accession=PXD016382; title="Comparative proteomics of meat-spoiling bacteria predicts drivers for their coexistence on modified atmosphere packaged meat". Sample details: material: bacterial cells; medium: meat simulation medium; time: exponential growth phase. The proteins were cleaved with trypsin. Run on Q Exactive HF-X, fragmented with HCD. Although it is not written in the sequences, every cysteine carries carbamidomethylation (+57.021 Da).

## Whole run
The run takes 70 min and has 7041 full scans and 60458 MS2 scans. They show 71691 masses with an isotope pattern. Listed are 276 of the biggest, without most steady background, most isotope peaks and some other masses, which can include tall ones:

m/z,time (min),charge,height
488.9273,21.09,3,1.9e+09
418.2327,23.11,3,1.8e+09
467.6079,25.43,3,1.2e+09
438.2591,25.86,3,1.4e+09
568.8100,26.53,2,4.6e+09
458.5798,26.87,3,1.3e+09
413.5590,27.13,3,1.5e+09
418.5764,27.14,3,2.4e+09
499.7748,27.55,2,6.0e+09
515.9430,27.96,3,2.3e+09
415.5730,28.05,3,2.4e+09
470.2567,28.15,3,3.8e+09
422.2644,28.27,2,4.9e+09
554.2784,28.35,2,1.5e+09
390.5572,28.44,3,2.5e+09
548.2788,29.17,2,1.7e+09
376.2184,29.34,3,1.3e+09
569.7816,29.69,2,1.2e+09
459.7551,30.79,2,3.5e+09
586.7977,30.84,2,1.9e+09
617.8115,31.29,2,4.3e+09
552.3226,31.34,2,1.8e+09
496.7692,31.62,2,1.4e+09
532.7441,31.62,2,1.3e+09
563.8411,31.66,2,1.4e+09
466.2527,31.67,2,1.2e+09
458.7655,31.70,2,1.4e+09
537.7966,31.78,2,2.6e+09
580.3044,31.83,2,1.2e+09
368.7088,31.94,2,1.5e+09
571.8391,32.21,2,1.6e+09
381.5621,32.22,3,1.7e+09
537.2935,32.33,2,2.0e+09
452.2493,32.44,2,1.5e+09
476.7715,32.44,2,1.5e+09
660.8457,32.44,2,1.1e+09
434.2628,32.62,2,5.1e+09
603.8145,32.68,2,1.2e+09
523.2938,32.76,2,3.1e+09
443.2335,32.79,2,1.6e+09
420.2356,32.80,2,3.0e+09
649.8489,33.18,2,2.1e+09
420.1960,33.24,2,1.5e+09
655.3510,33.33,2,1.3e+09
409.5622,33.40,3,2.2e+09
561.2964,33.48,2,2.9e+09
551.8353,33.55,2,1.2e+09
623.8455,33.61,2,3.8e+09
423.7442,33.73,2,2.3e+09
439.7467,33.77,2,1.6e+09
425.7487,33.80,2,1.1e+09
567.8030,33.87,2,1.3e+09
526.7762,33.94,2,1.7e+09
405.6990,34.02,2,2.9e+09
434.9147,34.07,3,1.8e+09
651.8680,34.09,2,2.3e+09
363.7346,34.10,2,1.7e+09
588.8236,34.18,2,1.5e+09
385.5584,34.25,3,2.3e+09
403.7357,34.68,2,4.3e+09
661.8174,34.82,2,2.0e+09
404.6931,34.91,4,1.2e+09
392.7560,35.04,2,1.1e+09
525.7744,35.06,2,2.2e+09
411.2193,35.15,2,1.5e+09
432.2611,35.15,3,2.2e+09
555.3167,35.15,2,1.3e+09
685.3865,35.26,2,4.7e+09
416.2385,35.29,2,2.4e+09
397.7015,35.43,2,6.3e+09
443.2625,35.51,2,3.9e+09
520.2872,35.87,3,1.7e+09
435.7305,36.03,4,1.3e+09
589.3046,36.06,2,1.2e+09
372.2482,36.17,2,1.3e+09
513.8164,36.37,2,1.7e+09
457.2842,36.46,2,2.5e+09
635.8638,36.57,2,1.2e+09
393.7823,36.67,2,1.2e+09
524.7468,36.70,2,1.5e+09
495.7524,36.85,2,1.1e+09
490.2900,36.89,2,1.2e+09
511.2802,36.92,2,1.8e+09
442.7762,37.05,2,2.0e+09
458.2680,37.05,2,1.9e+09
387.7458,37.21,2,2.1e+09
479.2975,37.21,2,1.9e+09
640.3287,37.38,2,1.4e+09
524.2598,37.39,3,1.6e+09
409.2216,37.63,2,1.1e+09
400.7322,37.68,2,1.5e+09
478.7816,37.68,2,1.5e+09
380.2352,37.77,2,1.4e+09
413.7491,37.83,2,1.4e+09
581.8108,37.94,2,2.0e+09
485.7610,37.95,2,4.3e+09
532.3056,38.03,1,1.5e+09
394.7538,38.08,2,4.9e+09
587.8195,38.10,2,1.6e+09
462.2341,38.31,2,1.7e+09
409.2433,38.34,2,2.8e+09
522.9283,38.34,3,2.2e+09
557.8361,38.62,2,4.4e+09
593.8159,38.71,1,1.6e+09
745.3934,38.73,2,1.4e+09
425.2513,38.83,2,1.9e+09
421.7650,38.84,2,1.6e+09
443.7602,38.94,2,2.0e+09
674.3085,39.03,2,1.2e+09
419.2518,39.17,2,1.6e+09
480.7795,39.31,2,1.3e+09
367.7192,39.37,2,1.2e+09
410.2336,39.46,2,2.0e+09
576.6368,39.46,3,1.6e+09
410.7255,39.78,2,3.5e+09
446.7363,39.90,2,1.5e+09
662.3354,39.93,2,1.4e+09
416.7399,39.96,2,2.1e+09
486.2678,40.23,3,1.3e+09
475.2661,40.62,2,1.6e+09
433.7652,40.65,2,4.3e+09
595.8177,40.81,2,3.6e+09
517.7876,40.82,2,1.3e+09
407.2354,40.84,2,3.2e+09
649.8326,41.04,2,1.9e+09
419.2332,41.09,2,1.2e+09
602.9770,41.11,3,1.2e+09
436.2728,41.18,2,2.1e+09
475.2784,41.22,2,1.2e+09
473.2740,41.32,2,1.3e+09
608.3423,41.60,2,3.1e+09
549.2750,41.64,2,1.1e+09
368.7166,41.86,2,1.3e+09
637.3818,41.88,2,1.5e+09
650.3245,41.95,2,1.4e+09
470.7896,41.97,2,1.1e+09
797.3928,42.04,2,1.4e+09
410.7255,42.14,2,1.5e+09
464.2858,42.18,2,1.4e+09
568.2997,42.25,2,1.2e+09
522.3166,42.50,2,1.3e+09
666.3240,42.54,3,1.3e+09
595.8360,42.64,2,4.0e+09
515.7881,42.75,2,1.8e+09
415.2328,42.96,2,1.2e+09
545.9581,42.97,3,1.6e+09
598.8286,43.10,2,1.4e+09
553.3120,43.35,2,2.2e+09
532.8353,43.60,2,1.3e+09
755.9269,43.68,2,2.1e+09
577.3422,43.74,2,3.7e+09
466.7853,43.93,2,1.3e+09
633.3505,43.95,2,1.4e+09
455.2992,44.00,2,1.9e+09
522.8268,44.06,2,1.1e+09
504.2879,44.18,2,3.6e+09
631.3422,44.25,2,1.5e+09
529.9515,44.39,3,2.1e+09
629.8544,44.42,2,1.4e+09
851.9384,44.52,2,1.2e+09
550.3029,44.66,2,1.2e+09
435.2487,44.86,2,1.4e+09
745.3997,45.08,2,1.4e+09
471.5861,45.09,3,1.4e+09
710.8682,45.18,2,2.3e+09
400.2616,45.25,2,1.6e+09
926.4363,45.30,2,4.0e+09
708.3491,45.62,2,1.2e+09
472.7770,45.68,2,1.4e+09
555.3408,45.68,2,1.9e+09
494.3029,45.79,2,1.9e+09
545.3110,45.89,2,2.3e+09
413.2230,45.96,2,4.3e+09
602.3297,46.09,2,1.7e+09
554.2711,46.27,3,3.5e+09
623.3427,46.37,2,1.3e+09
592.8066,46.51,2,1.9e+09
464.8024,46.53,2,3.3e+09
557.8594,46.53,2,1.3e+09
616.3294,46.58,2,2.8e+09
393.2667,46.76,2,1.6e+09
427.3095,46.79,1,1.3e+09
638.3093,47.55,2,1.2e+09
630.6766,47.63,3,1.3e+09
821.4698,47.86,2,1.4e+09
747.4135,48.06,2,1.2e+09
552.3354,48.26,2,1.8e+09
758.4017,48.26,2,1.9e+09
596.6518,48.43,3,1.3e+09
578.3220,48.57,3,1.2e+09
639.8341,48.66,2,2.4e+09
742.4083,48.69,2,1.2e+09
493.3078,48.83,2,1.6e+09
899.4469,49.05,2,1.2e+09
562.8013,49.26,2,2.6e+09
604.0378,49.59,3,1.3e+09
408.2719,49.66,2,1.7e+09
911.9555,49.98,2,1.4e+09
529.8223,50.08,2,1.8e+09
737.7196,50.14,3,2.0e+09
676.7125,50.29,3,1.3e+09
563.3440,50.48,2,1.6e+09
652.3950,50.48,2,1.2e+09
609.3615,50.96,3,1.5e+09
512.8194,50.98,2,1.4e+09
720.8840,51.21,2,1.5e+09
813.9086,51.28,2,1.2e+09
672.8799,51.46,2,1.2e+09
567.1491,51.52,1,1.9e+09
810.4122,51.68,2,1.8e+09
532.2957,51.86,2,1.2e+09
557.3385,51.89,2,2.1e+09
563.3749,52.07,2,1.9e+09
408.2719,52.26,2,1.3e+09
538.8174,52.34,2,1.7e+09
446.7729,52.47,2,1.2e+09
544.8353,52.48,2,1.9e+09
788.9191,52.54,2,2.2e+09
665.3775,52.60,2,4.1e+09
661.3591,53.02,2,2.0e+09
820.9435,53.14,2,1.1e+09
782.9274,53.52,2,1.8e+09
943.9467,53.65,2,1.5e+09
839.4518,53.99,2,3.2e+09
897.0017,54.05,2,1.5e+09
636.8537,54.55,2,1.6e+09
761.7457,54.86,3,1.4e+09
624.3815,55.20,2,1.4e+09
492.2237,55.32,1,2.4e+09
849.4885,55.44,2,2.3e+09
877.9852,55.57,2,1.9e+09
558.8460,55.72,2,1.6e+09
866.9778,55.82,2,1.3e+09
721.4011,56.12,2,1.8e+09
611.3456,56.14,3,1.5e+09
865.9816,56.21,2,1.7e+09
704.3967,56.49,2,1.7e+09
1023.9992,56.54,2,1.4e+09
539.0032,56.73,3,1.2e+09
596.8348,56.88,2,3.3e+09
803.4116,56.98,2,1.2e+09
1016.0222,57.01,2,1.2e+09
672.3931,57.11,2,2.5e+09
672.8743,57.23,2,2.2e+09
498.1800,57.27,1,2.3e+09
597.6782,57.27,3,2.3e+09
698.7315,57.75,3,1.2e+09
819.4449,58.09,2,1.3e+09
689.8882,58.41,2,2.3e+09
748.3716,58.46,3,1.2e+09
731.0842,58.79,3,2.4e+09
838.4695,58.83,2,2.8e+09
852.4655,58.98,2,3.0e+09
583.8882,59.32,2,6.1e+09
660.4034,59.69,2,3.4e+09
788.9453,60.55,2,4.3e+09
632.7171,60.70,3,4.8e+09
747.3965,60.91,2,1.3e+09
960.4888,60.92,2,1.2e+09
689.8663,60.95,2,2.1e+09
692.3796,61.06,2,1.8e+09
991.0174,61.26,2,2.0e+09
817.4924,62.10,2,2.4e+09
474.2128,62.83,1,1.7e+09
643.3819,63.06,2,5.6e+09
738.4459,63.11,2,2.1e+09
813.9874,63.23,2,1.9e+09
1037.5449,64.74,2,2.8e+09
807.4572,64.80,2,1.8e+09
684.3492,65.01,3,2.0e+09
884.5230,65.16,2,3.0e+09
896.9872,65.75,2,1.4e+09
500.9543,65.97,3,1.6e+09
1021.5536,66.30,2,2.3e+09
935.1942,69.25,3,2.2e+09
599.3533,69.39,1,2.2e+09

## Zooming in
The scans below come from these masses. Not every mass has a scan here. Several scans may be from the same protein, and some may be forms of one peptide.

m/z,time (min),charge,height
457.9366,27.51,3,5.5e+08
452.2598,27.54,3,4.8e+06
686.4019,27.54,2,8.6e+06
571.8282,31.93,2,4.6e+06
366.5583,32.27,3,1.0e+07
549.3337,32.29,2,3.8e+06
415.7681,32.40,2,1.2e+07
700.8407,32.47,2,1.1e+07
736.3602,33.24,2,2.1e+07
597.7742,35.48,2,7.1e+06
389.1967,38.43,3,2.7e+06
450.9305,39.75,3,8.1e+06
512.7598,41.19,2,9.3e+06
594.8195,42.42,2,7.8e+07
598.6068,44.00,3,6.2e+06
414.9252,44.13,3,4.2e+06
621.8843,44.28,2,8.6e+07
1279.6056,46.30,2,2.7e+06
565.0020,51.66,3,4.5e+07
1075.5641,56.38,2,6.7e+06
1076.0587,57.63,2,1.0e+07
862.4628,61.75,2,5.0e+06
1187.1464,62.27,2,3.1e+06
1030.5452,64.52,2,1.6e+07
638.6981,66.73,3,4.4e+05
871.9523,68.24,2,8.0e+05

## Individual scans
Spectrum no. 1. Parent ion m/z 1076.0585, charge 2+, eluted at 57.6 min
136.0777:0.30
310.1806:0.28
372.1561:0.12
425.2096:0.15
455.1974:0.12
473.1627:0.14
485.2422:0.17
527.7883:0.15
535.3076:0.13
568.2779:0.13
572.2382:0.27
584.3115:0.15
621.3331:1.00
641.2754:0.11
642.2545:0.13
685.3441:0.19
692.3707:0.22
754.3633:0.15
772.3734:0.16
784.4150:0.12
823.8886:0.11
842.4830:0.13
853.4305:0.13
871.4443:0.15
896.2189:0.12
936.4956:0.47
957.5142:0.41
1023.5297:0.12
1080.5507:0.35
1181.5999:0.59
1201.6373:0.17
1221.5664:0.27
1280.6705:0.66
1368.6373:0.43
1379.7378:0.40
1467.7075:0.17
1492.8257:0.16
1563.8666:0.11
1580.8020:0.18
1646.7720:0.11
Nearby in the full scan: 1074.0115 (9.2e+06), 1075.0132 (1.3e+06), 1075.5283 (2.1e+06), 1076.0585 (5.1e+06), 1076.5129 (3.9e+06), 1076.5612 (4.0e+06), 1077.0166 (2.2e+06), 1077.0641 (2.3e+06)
Sequence: WTN[Deamidated]GQALVVTGSPFAPVDYK
Conf.: 95%
From: NAD-dependent malic enzyme (Conversion of malate into pyruvate) (maeC, A0A2X0QBC8)
Explained peaks: 310.18: y2, 425.21: y3, 621.33: y5, 692.37: y6, 936.50: y8, 1023.53: y9, 1080.55: y10, 1181.60: y11, 1280.67: y12, 1379.74: y13, 1492.83: y14, 1563.87: y15, 772.37: b7, 871.44: b8, 641.28: b6-H2O, 642.25: b6-NH3, 754.36: b7-H2O, 853.43: b8-H2O, 372.16: int. N[Deamidated]GQA, 136.08: immonium Y

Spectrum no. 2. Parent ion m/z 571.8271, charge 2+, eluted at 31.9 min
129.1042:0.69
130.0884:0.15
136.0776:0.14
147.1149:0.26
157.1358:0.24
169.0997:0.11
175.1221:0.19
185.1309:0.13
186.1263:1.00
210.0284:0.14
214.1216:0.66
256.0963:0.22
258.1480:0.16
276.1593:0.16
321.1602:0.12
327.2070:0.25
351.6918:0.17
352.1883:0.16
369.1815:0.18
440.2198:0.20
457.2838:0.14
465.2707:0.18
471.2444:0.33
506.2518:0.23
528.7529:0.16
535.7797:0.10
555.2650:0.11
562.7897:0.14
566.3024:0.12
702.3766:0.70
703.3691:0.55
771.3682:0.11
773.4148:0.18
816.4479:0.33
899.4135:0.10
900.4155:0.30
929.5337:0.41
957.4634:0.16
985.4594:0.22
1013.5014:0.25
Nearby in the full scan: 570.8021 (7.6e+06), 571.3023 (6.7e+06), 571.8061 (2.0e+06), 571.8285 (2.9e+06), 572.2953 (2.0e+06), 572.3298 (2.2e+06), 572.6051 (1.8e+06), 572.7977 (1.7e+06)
Sequence: NVILHQYQK
Conf.: 99%
From: Large ribosomal subunit protein bL25 (ctc, A0A1D2L6R4)
Explained peaks: 147.11: y1, 566.30: y4, 703.37: y5, 352.19: y5++, 816.45: y6, 929.53: y7, 465.27: y7++, 214.12: b2, 327.21: b3, 129.10: y1-H2O, 130.09: y1-NH3, 258.15: y2-NH3, 186.13: a2, 136.08: immonium Y

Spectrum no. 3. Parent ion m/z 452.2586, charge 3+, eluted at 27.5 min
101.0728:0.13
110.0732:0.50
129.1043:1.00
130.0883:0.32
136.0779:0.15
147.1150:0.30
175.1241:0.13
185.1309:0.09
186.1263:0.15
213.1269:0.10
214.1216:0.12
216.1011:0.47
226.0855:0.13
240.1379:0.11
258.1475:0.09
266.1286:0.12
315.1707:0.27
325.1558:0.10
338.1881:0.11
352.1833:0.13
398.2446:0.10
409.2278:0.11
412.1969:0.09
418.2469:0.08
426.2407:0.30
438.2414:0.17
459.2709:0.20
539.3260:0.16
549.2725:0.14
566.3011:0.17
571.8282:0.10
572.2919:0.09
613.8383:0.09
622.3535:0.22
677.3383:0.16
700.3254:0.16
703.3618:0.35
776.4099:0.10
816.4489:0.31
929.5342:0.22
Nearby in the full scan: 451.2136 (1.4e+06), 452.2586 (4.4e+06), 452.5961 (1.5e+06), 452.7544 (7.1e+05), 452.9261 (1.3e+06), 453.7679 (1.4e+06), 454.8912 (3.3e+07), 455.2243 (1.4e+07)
Sequence: none found

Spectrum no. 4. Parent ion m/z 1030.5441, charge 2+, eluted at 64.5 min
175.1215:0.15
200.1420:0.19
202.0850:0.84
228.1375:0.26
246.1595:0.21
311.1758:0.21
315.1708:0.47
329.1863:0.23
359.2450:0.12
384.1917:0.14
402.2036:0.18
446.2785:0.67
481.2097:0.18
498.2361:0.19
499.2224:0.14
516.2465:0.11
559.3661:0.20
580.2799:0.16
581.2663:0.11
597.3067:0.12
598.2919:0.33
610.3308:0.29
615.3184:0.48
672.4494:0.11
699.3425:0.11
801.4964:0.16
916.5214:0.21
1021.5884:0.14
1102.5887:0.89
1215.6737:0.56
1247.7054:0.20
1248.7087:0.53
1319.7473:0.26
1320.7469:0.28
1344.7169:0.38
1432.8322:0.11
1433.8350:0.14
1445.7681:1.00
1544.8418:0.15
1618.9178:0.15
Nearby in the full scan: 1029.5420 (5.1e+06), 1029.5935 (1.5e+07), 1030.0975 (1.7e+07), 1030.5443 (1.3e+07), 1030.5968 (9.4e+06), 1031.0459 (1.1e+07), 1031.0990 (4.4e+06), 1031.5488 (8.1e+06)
Sequence: SNLSNVTELADDELISLAR
Conf.: 99%
From: Coproporphyrinogen III oxidase (hemG, A0A1D2L3L6)
Explained peaks: 175.12: y1, 246.16: y2, 359.25: y3, 446.28: y4, 559.37: y5, 672.45: y6, 801.50: y7, 916.52: y8, 1102.59: y10, 1215.67: y11, 1344.72: y12, 1445.77: y13, 1544.84: y14, 202.09: b2, 315.17: b3, 402.20: b4, 516.25: b5, 615.32: b6, 384.19: b4-H2O, 498.24: b5-H2O, 499.22: b5-NH3, 597.31: b6-H2O, 598.29: b6-NH3, 699.34: b7-NH3, 200.14: int. NL-CO, 228.14: int. NL

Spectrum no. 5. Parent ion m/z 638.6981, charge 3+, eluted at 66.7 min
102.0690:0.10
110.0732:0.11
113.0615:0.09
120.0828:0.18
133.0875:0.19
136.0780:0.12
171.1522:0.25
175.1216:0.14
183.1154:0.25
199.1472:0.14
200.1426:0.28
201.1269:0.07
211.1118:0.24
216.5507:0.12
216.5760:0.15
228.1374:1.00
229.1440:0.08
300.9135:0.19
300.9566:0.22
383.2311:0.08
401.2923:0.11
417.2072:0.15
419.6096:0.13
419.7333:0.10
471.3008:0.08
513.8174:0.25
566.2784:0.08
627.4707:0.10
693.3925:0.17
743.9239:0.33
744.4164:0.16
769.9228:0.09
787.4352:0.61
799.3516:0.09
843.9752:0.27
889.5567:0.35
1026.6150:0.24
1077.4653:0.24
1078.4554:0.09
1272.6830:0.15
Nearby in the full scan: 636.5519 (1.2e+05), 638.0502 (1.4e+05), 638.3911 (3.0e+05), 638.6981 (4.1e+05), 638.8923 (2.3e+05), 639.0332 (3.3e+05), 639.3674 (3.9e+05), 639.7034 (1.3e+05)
Sequence: LNISTLDMHDFIILLR
Conf.: 99%
From: Uncharacterized protein (CNY62_09890, A0A291KI06)
Explained peaks: 175.12: y1, 401.29: y3, 627.47: y5, 889.56: y7, 1026.62: y8, 513.82: y8++, 1272.68: y10, 693.39: y11++, 743.92: y12++, 787.44: y13++, 843.98: y14++, 228.14: b2, 211.11: b2-NH3, 200.14: a2, 183.12: int. IS-H2O, 201.13: int. IS, 110.07: immonium H, 120.08: immonium F

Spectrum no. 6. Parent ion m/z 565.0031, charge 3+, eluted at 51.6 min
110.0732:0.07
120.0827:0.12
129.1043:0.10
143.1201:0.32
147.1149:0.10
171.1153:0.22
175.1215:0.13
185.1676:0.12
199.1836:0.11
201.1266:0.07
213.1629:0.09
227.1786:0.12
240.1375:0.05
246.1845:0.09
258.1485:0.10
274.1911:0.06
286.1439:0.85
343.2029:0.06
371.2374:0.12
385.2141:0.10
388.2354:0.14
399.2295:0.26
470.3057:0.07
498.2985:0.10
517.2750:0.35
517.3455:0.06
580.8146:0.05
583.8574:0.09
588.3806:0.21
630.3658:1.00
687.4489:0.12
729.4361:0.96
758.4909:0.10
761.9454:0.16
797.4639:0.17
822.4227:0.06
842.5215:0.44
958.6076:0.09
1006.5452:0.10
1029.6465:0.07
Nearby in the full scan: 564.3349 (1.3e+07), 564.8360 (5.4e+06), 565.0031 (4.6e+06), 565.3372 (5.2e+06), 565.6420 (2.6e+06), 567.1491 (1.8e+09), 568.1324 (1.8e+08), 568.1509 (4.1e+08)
Sequence: VADLQHASLAVATAVVK
Conf.: 99%
From: NAD-dependent malic enzyme (Conversion of malate into pyruvate) (maeC, A0A2X0QBC8)
Explained peaks: 147.11: y1, 246.18: y2, 517.35: y5, 588.38: y6, 687.45: y7, 758.49: y8, 958.61: y10, 1029.65: y11, 583.86: y12++, 761.95: y15++, 797.46: y16++, 171.12: b2, 286.14: b3, 399.23: b4, 822.42: b8, 1006.55: b10, 129.10: y1-H2O, 371.24: y8-NH3++, 143.12: a2, 258.15: a3, 201.13: int. SL, 343.20: int. ASLA, 110.07: immonium H

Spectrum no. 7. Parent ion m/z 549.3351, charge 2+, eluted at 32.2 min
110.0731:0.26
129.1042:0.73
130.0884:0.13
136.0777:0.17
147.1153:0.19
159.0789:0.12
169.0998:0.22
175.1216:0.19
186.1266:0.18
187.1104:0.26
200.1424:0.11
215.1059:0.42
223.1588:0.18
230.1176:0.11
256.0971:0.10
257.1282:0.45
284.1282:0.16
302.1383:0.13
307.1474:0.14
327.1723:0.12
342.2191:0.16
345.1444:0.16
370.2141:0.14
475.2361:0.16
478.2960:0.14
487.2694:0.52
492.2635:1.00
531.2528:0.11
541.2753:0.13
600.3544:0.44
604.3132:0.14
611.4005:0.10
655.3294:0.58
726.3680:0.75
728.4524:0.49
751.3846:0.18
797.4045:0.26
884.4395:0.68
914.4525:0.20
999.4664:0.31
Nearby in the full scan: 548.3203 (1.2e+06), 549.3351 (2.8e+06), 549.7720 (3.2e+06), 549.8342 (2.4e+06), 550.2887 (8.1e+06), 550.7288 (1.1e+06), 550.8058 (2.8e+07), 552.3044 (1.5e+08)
Sequence: AANIKLPSQR
Conf.: 99%
From: NAD-dependent malic enzyme (Conversion of malate into pyruvate) (maeC, A0A2X0QBC8)
Explained peaks: 175.12: y1, 487.27: y4, 600.35: y5, 728.45: y6, 478.30: y8++, 257.13: b3, 370.21: b4, 611.40: b6, 342.22: a4
Looks chimeric with: VDSAAYPGYR/2 at m/z 549.77, with 215.11: b2, 302.14: b3, 492.26: y4, 655.33: y5, 726.37: y6, 797.40: y7, 884.44: y8, 999.47: y9

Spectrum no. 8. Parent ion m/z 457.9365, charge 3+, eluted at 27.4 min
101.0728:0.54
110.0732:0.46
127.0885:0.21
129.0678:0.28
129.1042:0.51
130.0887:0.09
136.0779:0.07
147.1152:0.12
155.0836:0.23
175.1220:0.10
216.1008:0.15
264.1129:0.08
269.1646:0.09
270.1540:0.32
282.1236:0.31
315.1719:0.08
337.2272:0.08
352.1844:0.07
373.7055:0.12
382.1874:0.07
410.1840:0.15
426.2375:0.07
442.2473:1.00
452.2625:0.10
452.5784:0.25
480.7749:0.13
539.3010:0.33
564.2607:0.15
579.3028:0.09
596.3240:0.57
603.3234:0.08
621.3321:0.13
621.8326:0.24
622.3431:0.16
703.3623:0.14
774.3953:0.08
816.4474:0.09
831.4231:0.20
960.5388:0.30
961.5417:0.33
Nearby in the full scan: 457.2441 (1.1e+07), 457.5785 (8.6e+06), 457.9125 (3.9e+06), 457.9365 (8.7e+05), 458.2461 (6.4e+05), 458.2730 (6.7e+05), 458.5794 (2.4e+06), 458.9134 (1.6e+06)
Compared with scan 2, this peptide measures about 229.15 Da heavier. The peaks in common include scan 2's y1, y5, y5++ and y6.
Sequence: KTNVILHQYQK
Conf.: 90%
From: Large ribosomal subunit protein bL25 (ctc, A0A1D2L6R4)
Explained peaks: 147.12: y1, 703.36: y5, 352.18: y5++, 816.45: y6, 129.10: y1-H2O, 130.09: y1-NH3, 426.24: b4-NH3, 452.26: parent-NH3+++, 101.07: immonium Q, 110.07: immonium H, 136.08: immonium Y

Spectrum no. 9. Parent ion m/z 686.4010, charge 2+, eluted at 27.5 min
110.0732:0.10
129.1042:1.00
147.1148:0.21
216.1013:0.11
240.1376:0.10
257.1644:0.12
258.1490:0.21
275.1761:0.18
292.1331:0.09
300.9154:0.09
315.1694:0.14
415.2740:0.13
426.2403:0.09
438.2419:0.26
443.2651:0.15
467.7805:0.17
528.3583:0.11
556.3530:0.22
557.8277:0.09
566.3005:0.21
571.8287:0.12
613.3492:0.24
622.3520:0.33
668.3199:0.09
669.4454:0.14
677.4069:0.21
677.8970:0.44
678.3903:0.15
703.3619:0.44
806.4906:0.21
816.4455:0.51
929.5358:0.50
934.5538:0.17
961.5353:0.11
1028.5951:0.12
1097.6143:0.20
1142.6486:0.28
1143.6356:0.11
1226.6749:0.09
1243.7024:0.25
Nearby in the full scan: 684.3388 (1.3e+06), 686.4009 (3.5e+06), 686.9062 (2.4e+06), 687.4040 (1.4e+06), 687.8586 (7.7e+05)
The same neutral mass as scan 8, at another charge and at about the same time. The peaks in common include that scan's y1, y5 and y6.
Sequence: KTNVILHQYQK
Conf.: 99%
From: Large ribosomal subunit protein bL25 (ctc, A0A1D2L6R4)
Explained peaks: 147.11: y1, 275.18: y2, 438.24: y3, 566.30: y4, 703.36: y5, 816.45: y6, 929.54: y7, 1028.60: y8, 1142.65: y9, 571.83: y9++, 1243.70: y10, 622.35: y10++, 443.27: b4, 556.35: b5, 669.45: b6, 806.49: b7, 934.55: b8, 467.78: b8++, 1097.61: b9, 613.35: b10++, 129.10: y1-H2O, 257.16: y2-H2O, 258.15: y2-NH3, 1226.67: y10-NH3, 426.24: b4-NH3, 415.27: a4, 528.36: a5, 677.41: parent-H2O++, 677.90: parent-NH3++, 216.10: int. TN, 292.13: int. QY, 315.17: int. TNV, 110.07: immonium H

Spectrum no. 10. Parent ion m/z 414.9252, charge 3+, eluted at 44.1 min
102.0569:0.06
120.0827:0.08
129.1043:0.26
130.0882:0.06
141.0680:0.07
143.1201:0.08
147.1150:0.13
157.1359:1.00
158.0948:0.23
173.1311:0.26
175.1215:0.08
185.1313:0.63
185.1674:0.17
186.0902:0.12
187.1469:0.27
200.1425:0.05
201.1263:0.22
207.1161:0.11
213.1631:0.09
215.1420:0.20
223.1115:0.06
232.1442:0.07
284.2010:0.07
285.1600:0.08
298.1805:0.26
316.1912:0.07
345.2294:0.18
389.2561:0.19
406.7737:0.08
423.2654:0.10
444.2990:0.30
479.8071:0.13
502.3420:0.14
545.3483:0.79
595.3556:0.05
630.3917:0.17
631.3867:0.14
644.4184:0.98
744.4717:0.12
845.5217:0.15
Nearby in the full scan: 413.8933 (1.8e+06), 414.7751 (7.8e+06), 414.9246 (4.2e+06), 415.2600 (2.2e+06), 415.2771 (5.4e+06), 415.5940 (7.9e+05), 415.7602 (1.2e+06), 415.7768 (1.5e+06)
Sequence: NAVLTLELGGKK
Conf.: 99%
From: Large ribosomal subunit protein bL25 (ctc, A0A1D2L6R4)
Explained peaks: 147.12: y1, 389.26: y4, 502.34: y5, 631.39: y6, 744.47: y7, 845.52: y8, 423.27: y8++, 479.81: y9++, 186.09: b2, 285.16: b3, 129.10: y1-H2O, 130.09: y1-NH3, 595.36: b6-NH3, 158.09: a2, 102.06: immonium E
Looks chimeric with: AIVTVLGR/2 at m/z 414.78, with 175.12: y1, 185.13: b2, 232.14: y2, 284.20: b3, 345.23: y3, 444.30: y4, 545.35: y5, 644.42: y6

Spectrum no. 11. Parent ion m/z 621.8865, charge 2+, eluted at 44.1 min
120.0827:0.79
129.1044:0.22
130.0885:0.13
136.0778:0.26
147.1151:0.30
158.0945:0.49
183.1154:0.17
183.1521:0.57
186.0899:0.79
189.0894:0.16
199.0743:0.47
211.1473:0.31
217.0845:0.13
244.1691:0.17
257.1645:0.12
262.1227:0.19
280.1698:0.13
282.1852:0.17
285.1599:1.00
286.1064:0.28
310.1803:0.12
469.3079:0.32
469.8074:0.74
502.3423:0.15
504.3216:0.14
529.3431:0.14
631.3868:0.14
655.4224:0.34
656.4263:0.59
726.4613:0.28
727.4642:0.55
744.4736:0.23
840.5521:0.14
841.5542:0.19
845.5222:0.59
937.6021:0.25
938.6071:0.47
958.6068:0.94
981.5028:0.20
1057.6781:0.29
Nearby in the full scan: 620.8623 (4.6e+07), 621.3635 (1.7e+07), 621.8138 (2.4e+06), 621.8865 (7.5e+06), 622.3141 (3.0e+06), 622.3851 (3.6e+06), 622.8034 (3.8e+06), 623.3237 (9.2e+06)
Same neutral mass as scan 10, in a different charge state and at about the same time. The peaks in common include scan 10's b2, b3, y1, y5, y6, y7 and y8.
Sequence: NAVLTLELGGKK
Conf.: 99%
From: Large ribosomal subunit protein bL25 (ctc, A0A1D2L6R4)
Explained peaks: 147.12: y1, 502.34: y5, 631.39: y6, 744.47: y7, 845.52: y8, 958.61: y9, 1057.68: y10, 529.34: y10++, 186.09: b2, 285.16: b3, 129.10: y1-H2O, 130.09: y1-NH3, 726.46: y7-H2O, 158.09: a2, 257.16: a3

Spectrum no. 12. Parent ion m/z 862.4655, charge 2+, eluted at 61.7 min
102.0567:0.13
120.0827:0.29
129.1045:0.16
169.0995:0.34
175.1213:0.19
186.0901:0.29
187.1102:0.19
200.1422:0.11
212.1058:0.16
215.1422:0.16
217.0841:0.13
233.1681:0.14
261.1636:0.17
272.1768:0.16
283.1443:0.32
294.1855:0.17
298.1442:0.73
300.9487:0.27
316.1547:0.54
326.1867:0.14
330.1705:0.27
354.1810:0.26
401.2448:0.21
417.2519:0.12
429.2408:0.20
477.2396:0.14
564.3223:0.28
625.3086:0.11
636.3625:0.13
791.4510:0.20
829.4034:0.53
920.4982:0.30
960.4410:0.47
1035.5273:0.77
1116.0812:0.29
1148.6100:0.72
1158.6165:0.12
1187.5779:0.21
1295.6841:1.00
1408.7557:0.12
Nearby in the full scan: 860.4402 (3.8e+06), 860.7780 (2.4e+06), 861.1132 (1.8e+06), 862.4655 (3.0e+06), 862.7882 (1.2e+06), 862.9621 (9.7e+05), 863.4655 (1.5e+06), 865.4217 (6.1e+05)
Sequence: VSEIFLDENIFLER
Conf.: 99%
From: Uncharacterized protein (CNY62_09890, A0A291KI06)
Explained peaks: 175.12: y1, 417.25: y3, 564.32: y4, 791.45: y6, 920.50: y7, 1035.53: y8, 1148.61: y9, 1295.68: y10, 1408.76: y11, 187.11: b2, 316.15: b3, 429.24: b4, 169.10: b2-H2O, 298.14: b3-H2O, 401.24: a4, 217.08: int. SE, 233.17: int. IF-CO, 261.16: int. IF, 330.17: int. SEI, 477.24: int. SEIF, 102.06: immonium E, 120.08: immonium F

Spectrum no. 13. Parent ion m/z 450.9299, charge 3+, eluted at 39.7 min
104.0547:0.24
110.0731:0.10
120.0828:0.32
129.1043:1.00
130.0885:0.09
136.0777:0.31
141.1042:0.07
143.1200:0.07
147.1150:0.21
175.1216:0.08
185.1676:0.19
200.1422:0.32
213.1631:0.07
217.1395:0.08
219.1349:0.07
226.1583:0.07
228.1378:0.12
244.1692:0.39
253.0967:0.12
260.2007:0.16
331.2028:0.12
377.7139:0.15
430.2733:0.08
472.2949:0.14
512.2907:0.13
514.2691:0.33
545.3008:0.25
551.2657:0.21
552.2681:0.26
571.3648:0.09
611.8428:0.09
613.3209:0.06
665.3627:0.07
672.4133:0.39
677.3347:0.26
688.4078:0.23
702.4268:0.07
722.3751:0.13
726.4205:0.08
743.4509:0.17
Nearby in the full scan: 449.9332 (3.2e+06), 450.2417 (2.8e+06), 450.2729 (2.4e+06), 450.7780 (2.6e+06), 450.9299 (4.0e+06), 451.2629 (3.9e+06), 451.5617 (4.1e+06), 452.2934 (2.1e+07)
Sequence: KPAGMQLIHDLK
Conf.: 99%
From: Coproporphyrinogen III oxidase (hemG, A0A1D2L3L6)
Explained peaks: 147.12: y1, 260.20: y2, 512.29: y4, 611.84: y11++, 226.16: b2, 613.32: b6, 129.10: y1-H2O, 130.09: y1-NH3, 104.05: immonium M, 110.07: immonium H
Looks chimeric with: ERLDYMDVSPK/3 at m/z 451.56, with 244.17: y2, 331.20: y3, 430.27: y4, 514.27: b4, 545.30: y5, 677.33: b5

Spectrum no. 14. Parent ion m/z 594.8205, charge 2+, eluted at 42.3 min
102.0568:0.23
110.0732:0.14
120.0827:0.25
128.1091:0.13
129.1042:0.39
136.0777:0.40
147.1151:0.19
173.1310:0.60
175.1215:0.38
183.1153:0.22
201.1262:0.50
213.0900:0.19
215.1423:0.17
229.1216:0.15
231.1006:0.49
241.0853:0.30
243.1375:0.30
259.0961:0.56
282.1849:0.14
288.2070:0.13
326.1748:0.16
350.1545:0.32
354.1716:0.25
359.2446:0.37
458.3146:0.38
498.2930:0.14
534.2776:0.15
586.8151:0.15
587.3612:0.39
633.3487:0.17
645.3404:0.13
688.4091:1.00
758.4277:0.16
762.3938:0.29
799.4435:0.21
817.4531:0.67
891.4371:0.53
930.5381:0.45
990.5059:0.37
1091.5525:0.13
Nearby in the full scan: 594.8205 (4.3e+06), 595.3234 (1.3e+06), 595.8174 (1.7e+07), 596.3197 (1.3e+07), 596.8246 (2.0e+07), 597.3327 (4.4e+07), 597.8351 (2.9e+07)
Sequence: EELETEVAIR
Conf.: 99%
From: Large ribosomal subunit protein bL25 (ctc, A0A1D2L6R4)
Explained peaks: 175.12: y1, 288.21: y2, 359.24: y3, 458.31: y4, 587.36: y5, 688.41: y6, 817.45: y7, 930.54: y8, 259.10: b2, 799.44: y7-H2O, 241.09: b2-H2O, 354.17: b3-H2O, 102.06: a1, 231.10: a2, 215.14: int. EL-CO, 229.12: int. EV, 243.14: int. EL
Looks chimeric with: VTVEEVNAAMK/2 at m/z 595.82, with 147.12: y1, 201.13: b2, 534.28: y5, 633.35: y6, 762.39: y7, 891.44: y8, 990.51: y9, 1091.55: y10

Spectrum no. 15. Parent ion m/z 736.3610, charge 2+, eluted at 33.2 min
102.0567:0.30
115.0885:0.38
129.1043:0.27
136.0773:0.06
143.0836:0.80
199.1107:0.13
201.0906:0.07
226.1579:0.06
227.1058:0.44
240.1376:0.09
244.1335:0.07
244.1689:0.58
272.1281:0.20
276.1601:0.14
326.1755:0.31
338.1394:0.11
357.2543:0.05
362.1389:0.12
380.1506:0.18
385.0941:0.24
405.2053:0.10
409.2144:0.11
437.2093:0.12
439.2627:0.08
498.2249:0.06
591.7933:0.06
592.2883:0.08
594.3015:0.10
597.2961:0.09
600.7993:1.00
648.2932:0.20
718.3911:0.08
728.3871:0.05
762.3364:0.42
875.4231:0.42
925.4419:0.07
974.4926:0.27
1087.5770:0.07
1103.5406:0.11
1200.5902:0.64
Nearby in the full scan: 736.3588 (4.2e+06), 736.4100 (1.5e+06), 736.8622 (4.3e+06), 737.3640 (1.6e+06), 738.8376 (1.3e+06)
Sequence: AAEPEVINGGEEKE
Conf.: 99%
From: Large ribosomal subunit protein bL25 (ctc, A0A1D2L6R4)
Explained peaks: 276.16: y2, 405.21: y3, 648.29: y6, 762.34: y7, 875.42: y8, 974.49: y9, 1103.54: y10, 1200.59: y11, 600.80: y11++, 143.08: b2, 272.13: b3, 498.22: b5, 597.30: b6, 591.79: y11-H2O++, 592.29: y11-NH3++, 115.09: a2, 244.13: a3, 199.11: int. EP-CO, 201.09: int. AE, 227.11: int. EP, 326.18: int. PEV, 439.26: int. PEVI, 102.06: immonium E

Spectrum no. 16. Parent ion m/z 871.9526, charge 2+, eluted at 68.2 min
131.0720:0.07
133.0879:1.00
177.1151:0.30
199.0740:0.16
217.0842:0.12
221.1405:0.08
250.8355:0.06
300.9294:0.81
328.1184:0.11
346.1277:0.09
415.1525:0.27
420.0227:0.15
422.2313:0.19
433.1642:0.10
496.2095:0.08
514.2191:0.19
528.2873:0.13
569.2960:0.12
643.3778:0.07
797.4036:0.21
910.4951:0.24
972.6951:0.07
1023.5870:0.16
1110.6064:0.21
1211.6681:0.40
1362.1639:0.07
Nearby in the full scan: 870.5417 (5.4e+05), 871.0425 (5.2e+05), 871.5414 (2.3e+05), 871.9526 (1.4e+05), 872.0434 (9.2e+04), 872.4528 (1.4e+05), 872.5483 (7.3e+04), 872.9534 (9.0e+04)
Sequence: DTESVTSLLDIFTSSK
Conf.: 99%
From: Uncharacterized protein (CNY62_09890, A0A291KI06)
Explained peaks: 422.23: y4, 569.30: y5, 797.40: y7, 910.50: y8, 1023.59: y9, 1110.61: y10, 1211.67: y11, 217.08: b2, 346.13: b3, 433.16: b4, 199.07: b2-H2O, 328.12: b3-H2O, 415.15: b4-H2O, 514.22: b5-H2O

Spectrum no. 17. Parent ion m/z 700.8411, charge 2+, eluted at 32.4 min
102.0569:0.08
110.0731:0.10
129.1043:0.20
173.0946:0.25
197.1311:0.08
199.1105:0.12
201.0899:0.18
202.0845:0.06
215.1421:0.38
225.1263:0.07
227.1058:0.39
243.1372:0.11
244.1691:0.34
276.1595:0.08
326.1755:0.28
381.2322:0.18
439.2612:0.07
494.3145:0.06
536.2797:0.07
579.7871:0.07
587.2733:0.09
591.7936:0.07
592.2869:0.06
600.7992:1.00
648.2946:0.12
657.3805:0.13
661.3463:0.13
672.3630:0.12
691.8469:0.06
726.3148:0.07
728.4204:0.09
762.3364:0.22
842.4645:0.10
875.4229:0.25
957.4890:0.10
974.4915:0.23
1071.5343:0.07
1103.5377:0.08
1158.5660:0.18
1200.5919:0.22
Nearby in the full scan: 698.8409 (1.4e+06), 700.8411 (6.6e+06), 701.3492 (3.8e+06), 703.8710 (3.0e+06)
Compared with scan 15, the neutral mass is about 71.04 Da lighter. The peaks in common include scan 15's y2, y6, y7, y8, y9, y10, y11 and y11++. Shifted by that mass: that scan's b3 to 201.09 (b2 here).
Sequence: AEPEVINGGEEKE
Conf.: 99%
From: Large ribosomal subunit protein bL25 (ctc, A0A1D2L6R4)
Explained peaks: 276.16: y2, 648.29: y6, 762.34: y7, 875.42: y8, 974.49: y9, 1103.54: y10, 1200.59: y11, 600.80: y11++, 201.09: b2, 591.79: y11-H2O++, 592.29: y11-NH3++, 173.09: a2, 199.11: int. EP-CO, 227.11: int. EP, 326.18: int. PEV, 439.26: int. PEVI, 102.06: immonium E

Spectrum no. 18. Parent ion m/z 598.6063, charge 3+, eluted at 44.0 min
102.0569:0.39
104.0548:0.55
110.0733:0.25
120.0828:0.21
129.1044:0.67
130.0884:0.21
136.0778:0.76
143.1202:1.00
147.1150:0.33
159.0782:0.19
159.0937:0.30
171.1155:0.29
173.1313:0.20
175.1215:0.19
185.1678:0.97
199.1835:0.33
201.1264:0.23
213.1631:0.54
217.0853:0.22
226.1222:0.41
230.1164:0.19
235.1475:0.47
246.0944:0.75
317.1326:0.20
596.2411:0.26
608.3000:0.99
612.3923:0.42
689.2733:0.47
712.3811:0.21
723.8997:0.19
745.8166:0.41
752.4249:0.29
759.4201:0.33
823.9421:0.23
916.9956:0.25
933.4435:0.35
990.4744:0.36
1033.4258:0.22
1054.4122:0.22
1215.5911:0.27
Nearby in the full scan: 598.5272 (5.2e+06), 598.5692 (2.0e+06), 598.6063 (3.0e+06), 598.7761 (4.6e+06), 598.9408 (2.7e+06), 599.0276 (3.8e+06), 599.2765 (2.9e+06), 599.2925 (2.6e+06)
Sequence: MNMAMPQYDIGHTER
Conf.: 90%
From: Coproporphyrinogen III oxidase (hemG, A0A1D2L3L6)
Explained peaks: 175.12: y1, 712.38: y6, 990.47: y8, 1215.59: y10, 608.30: y10++, 246.09: b2, 745.82: b13++, 317.13: int. NMA, 102.06: immonium E, 104.05: immonium M, 110.07: immonium H, 136.08: immonium Y

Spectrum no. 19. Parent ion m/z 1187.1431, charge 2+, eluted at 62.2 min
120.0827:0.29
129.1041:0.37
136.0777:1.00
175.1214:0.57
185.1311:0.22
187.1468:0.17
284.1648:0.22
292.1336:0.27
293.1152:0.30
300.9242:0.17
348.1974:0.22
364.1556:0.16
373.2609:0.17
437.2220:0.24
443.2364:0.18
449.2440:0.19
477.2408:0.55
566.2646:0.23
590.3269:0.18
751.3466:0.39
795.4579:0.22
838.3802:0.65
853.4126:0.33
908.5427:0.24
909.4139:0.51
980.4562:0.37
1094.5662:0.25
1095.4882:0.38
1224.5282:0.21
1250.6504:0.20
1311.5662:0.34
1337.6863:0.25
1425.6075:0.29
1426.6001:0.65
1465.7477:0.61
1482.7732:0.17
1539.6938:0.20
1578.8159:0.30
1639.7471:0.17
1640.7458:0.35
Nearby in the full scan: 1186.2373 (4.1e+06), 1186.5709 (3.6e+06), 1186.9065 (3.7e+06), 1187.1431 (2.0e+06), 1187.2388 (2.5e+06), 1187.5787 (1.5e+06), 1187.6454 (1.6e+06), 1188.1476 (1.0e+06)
Sequence: [Gln->pyro-Glu]-QLKPTMLIGASGVTGAFTEDVVR
Conf.: 90%
From: NAD-dependent malic enzyme (Conversion of malate into pyruvate) (maeC, A0A2X0QBC8)
Explained peaks: 175.12: y1, 373.26: y3, 1094.57: y10, 1250.65: y12, 1337.69: y13, 1465.75: y15, 1578.82: y16, 795.46: b7, 908.54: b8, 443.24: int. PTML, 120.08: immonium F
Looks chimeric with: LAYEINDFKDGFYQLVTINSEDAASGQEFDR/3 at m/z 1185.91, with 185.13: b2, 348.20: b3, 437.22: y3, 477.24: b4, 566.26: y4, 590.33: b5, 751.35: y6, 838.38: y7, 909.41: y8, 980.46: y9, 1095.49: y10, 1224.53: y11, 1311.57: y12, 1425.61: y13, 1639.75: y15

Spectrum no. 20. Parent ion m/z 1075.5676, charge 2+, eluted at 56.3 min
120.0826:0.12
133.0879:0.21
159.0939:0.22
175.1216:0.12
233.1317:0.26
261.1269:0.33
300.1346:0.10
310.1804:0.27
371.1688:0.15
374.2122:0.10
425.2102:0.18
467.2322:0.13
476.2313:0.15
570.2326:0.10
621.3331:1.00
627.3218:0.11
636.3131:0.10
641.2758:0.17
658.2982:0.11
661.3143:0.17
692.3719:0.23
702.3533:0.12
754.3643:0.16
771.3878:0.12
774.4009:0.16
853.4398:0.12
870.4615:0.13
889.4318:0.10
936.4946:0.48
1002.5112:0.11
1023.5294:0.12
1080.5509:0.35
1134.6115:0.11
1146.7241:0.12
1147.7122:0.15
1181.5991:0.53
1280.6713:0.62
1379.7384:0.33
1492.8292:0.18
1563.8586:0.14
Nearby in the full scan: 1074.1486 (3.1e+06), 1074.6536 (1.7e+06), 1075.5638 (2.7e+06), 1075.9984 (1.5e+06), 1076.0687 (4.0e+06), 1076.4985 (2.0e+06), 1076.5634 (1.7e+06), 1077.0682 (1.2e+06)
Relative to scan 1, this peptide measures about 0.98 Da lighter. Shared peaks include scan 1's y8, y9, y10, y11, y12, y13, y14 and y15. Moved by the same mass: that scan's b7 to 771.39, b8 to 870.46.
Sequence: WTNGQALVVTGSPFAPVDYK
Conf.: 99%
From: NAD-dependent malic enzyme (Conversion of malate into pyruvate) (maeC, A0A2X0QBC8)
Explained peaks: 310.18: y2, 425.21: y3, 621.33: y5, 692.37: y6, 936.49: y8, 1023.53: y9, 1080.55: y10, 1181.60: y11, 1280.67: y12, 1379.74: y13, 1492.83: y14, 1563.86: y15, 658.30: b6, 771.39: b7, 870.46: b8, 570.23: b5-NH3, 641.28: b6-NH3, 754.36: b7-NH3, 853.44: b8-NH3, 300.13: int. NGQ, 627.32: int. PFAPVD, 120.08: immonium F, 159.09: immonium W
Looks chimeric with: FDPYINVDPGTMSPYQHGEVFVTDDGAETDLDLGHYER/4 at m/z 1075.75, with 175.12: y1, 467.23: y3, 636.31: b5, 661.31: y5, 774.40: y6, 889.43: y7, 1002.51: y8

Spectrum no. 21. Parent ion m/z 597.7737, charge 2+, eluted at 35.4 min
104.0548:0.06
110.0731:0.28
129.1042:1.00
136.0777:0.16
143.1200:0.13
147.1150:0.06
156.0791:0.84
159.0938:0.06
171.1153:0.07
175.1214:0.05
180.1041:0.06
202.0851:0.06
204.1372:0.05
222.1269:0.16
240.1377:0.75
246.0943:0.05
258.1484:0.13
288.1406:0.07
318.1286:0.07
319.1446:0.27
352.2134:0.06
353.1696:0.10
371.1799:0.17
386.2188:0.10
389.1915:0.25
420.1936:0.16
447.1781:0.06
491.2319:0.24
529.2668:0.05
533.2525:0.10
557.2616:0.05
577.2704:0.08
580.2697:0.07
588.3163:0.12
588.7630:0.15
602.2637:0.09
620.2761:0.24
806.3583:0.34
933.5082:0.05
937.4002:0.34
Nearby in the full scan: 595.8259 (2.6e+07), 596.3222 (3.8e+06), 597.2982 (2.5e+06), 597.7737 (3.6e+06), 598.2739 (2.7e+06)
Sequence: EKMWEATYH
Conf.: 99%
From: NAD-dependent malic enzyme (Conversion of malate into pyruvate) (maeC, A0A2X0QBC8)
Explained peaks: 156.08: y1, 319.14: y2, 420.19: y3, 491.23: y4, 620.28: y5, 806.36: y6, 937.40: y7, 533.25: y8++, 258.15: b2, 389.19: b3, 288.14: b4++, 602.26: y5-H2O, 240.14: b2-H2O, 371.18: b3-H2O, 557.26: b4-H2O, 588.76: parent-H2O++, 447.18: int. MWE, 104.05: immonium M, 110.07: immonium H, 136.08: immonium Y, 159.09: immonium W

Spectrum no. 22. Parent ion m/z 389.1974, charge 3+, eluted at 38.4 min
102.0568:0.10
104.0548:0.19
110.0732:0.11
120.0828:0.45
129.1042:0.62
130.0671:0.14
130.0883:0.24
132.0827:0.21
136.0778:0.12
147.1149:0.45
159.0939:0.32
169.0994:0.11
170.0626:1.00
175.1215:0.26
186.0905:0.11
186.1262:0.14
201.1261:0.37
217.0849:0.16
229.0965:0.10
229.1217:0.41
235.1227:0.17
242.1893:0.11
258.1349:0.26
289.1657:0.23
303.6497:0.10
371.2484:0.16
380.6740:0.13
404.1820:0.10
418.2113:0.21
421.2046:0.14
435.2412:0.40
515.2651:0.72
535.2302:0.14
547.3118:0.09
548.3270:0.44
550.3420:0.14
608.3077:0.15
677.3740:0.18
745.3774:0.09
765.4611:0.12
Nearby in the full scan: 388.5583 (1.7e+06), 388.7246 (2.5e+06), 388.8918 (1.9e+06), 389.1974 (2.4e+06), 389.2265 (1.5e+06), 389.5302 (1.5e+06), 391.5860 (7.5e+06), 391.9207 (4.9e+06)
Sequence: WPHMVPENR
Conf.: 99%
From: Coproporphyrinogen III oxidase (hemG, A0A1D2L3L6)
Explained peaks: 175.12: y1, 289.17: y2, 418.21: y3, 515.27: y4, 258.13: y4++, 745.38: y6, 421.20: b3, 102.06: immonium E, 104.05: immonium M, 110.07: immonium H, 159.09: immonium W

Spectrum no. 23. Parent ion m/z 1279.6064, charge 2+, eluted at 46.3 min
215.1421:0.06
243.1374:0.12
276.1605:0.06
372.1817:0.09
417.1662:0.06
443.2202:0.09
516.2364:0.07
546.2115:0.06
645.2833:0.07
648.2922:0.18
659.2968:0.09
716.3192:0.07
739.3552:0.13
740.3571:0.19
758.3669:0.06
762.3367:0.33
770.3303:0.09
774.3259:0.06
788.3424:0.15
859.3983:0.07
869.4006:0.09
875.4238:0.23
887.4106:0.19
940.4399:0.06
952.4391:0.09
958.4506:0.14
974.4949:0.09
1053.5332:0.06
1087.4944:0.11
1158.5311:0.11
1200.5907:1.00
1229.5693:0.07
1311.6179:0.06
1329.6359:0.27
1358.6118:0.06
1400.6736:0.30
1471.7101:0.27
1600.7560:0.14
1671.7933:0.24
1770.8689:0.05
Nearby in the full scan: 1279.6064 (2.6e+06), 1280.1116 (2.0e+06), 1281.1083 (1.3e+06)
Against scan 15, the neutral mass is about 1086.49 Da heavier. Recurring here: scan 15's y2, y6, y7, y8, y9 and y11. Shifted by that mass: scan 15's b2 to 1229.57 (b12 here), b3 to 1358.61 (b13 here).
Sequence: LEEATDEVAEAAEPEVINGGEEKE
Conf.: 99%
From: Large ribosomal subunit protein bL25 (ctc, A0A1D2L6R4)
Explained peaks: 276.16: y2, 648.29: y6, 762.34: y7, 875.42: y8, 974.49: y9, 1200.59: y11, 1329.64: y12, 1400.67: y13, 1471.71: y14, 1600.76: y15, 1671.79: y16, 1770.87: y17, 243.14: b2, 372.18: b3, 443.22: b4, 659.30: b6, 788.34: b7, 887.41: b8, 958.45: b9, 1087.49: b10, 1158.53: b11, 1229.57: b12, 1358.61: b13, 516.24: y4-H2O, 1311.62: y12-H2O, 770.33: b7-H2O, 869.40: b8-H2O, 940.44: b9-H2O, 215.14: a2, 417.17: int. EATD

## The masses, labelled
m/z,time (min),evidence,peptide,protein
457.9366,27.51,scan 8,KTNVILHQYQK,ctc
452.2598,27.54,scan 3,no label,-
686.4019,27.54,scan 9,KTNVILHQYQK,ctc
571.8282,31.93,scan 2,NVILHQYQK,ctc
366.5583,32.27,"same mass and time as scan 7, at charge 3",AANIKLPSQR,maeC
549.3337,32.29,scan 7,AANIKLPSQR,maeC
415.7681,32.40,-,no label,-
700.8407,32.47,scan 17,AEPEVINGGEEKE,ctc
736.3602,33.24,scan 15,AAEPEVINGGEEKE,ctc
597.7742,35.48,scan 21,EKMWEATYH,maeC
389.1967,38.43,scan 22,WPHMVPENR,hemG
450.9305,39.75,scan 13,KPAGMQLIHDLK,hemG
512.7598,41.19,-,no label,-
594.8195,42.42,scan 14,EELETEVAIR,ctc
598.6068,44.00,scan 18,MNMAMPQYDIGHTER,hemG
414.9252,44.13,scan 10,NAVLTLELGGKK,ctc
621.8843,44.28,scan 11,NAVLTLELGGKK,ctc
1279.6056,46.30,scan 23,LEEATDEVAEAAEPEVINGGEEKE,ctc
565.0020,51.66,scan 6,VADLQHASLAVATAVVK,maeC
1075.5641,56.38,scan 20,WTNGQALVVTGSPFAPVDYK,maeC
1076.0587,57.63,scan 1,WTN[Deamidated]GQALVVTGSPFAPVDYK,maeC
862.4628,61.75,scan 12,VSEIFLDENIFLER,Uncharacterized protein (A0A291KI06)
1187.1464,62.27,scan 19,[Gln->pyro-Glu]-QLKPTMLIGASGVTGAFTEDVVR,maeC
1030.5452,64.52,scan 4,SNLSNVTELADDELISLAR,hemG
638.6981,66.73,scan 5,LNISTLDMHDFIILLR,Uncharacterized protein (A0A291KI06)
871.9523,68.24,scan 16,DTESVTSLLDIFTSSK,Uncharacterized protein (A0A291KI06)

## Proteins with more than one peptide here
- Scans 1, 6, 7, 19, 20 and 21: 5 peptides of NAD-dependent malic enzyme (Conversion of malate into pyruvate) (maeC, A0A2X0QBC8). These scans cover residues 278-287, 367-389, 420-439, 498-514 and 535-543 of its 543 residues.
- Scans 2, 8, 9, 10, 11, 14, 15, 17 and 23: 7 peptides of Large ribosomal subunit protein bL25 (ctc, A0A1D2L6R4). These scans cover residues 58-79, 98-107 and 182-205 of its 205 residues.
- Scans 4, 13, 18 and 22: 4 peptides of Coproporphyrinogen III oxidase (hemG, A0A1D2L3L6). These scans cover residues 63-74, 339-347, 357-375 and 396-410 of its 451 residues.
- Scans 5, 12 and 16: 3 peptides of Uncharacterized protein (CNY62_09890, A0A291KI06). These scans cover residues 8-21, 29-44 and 326-341 of its 390 residues.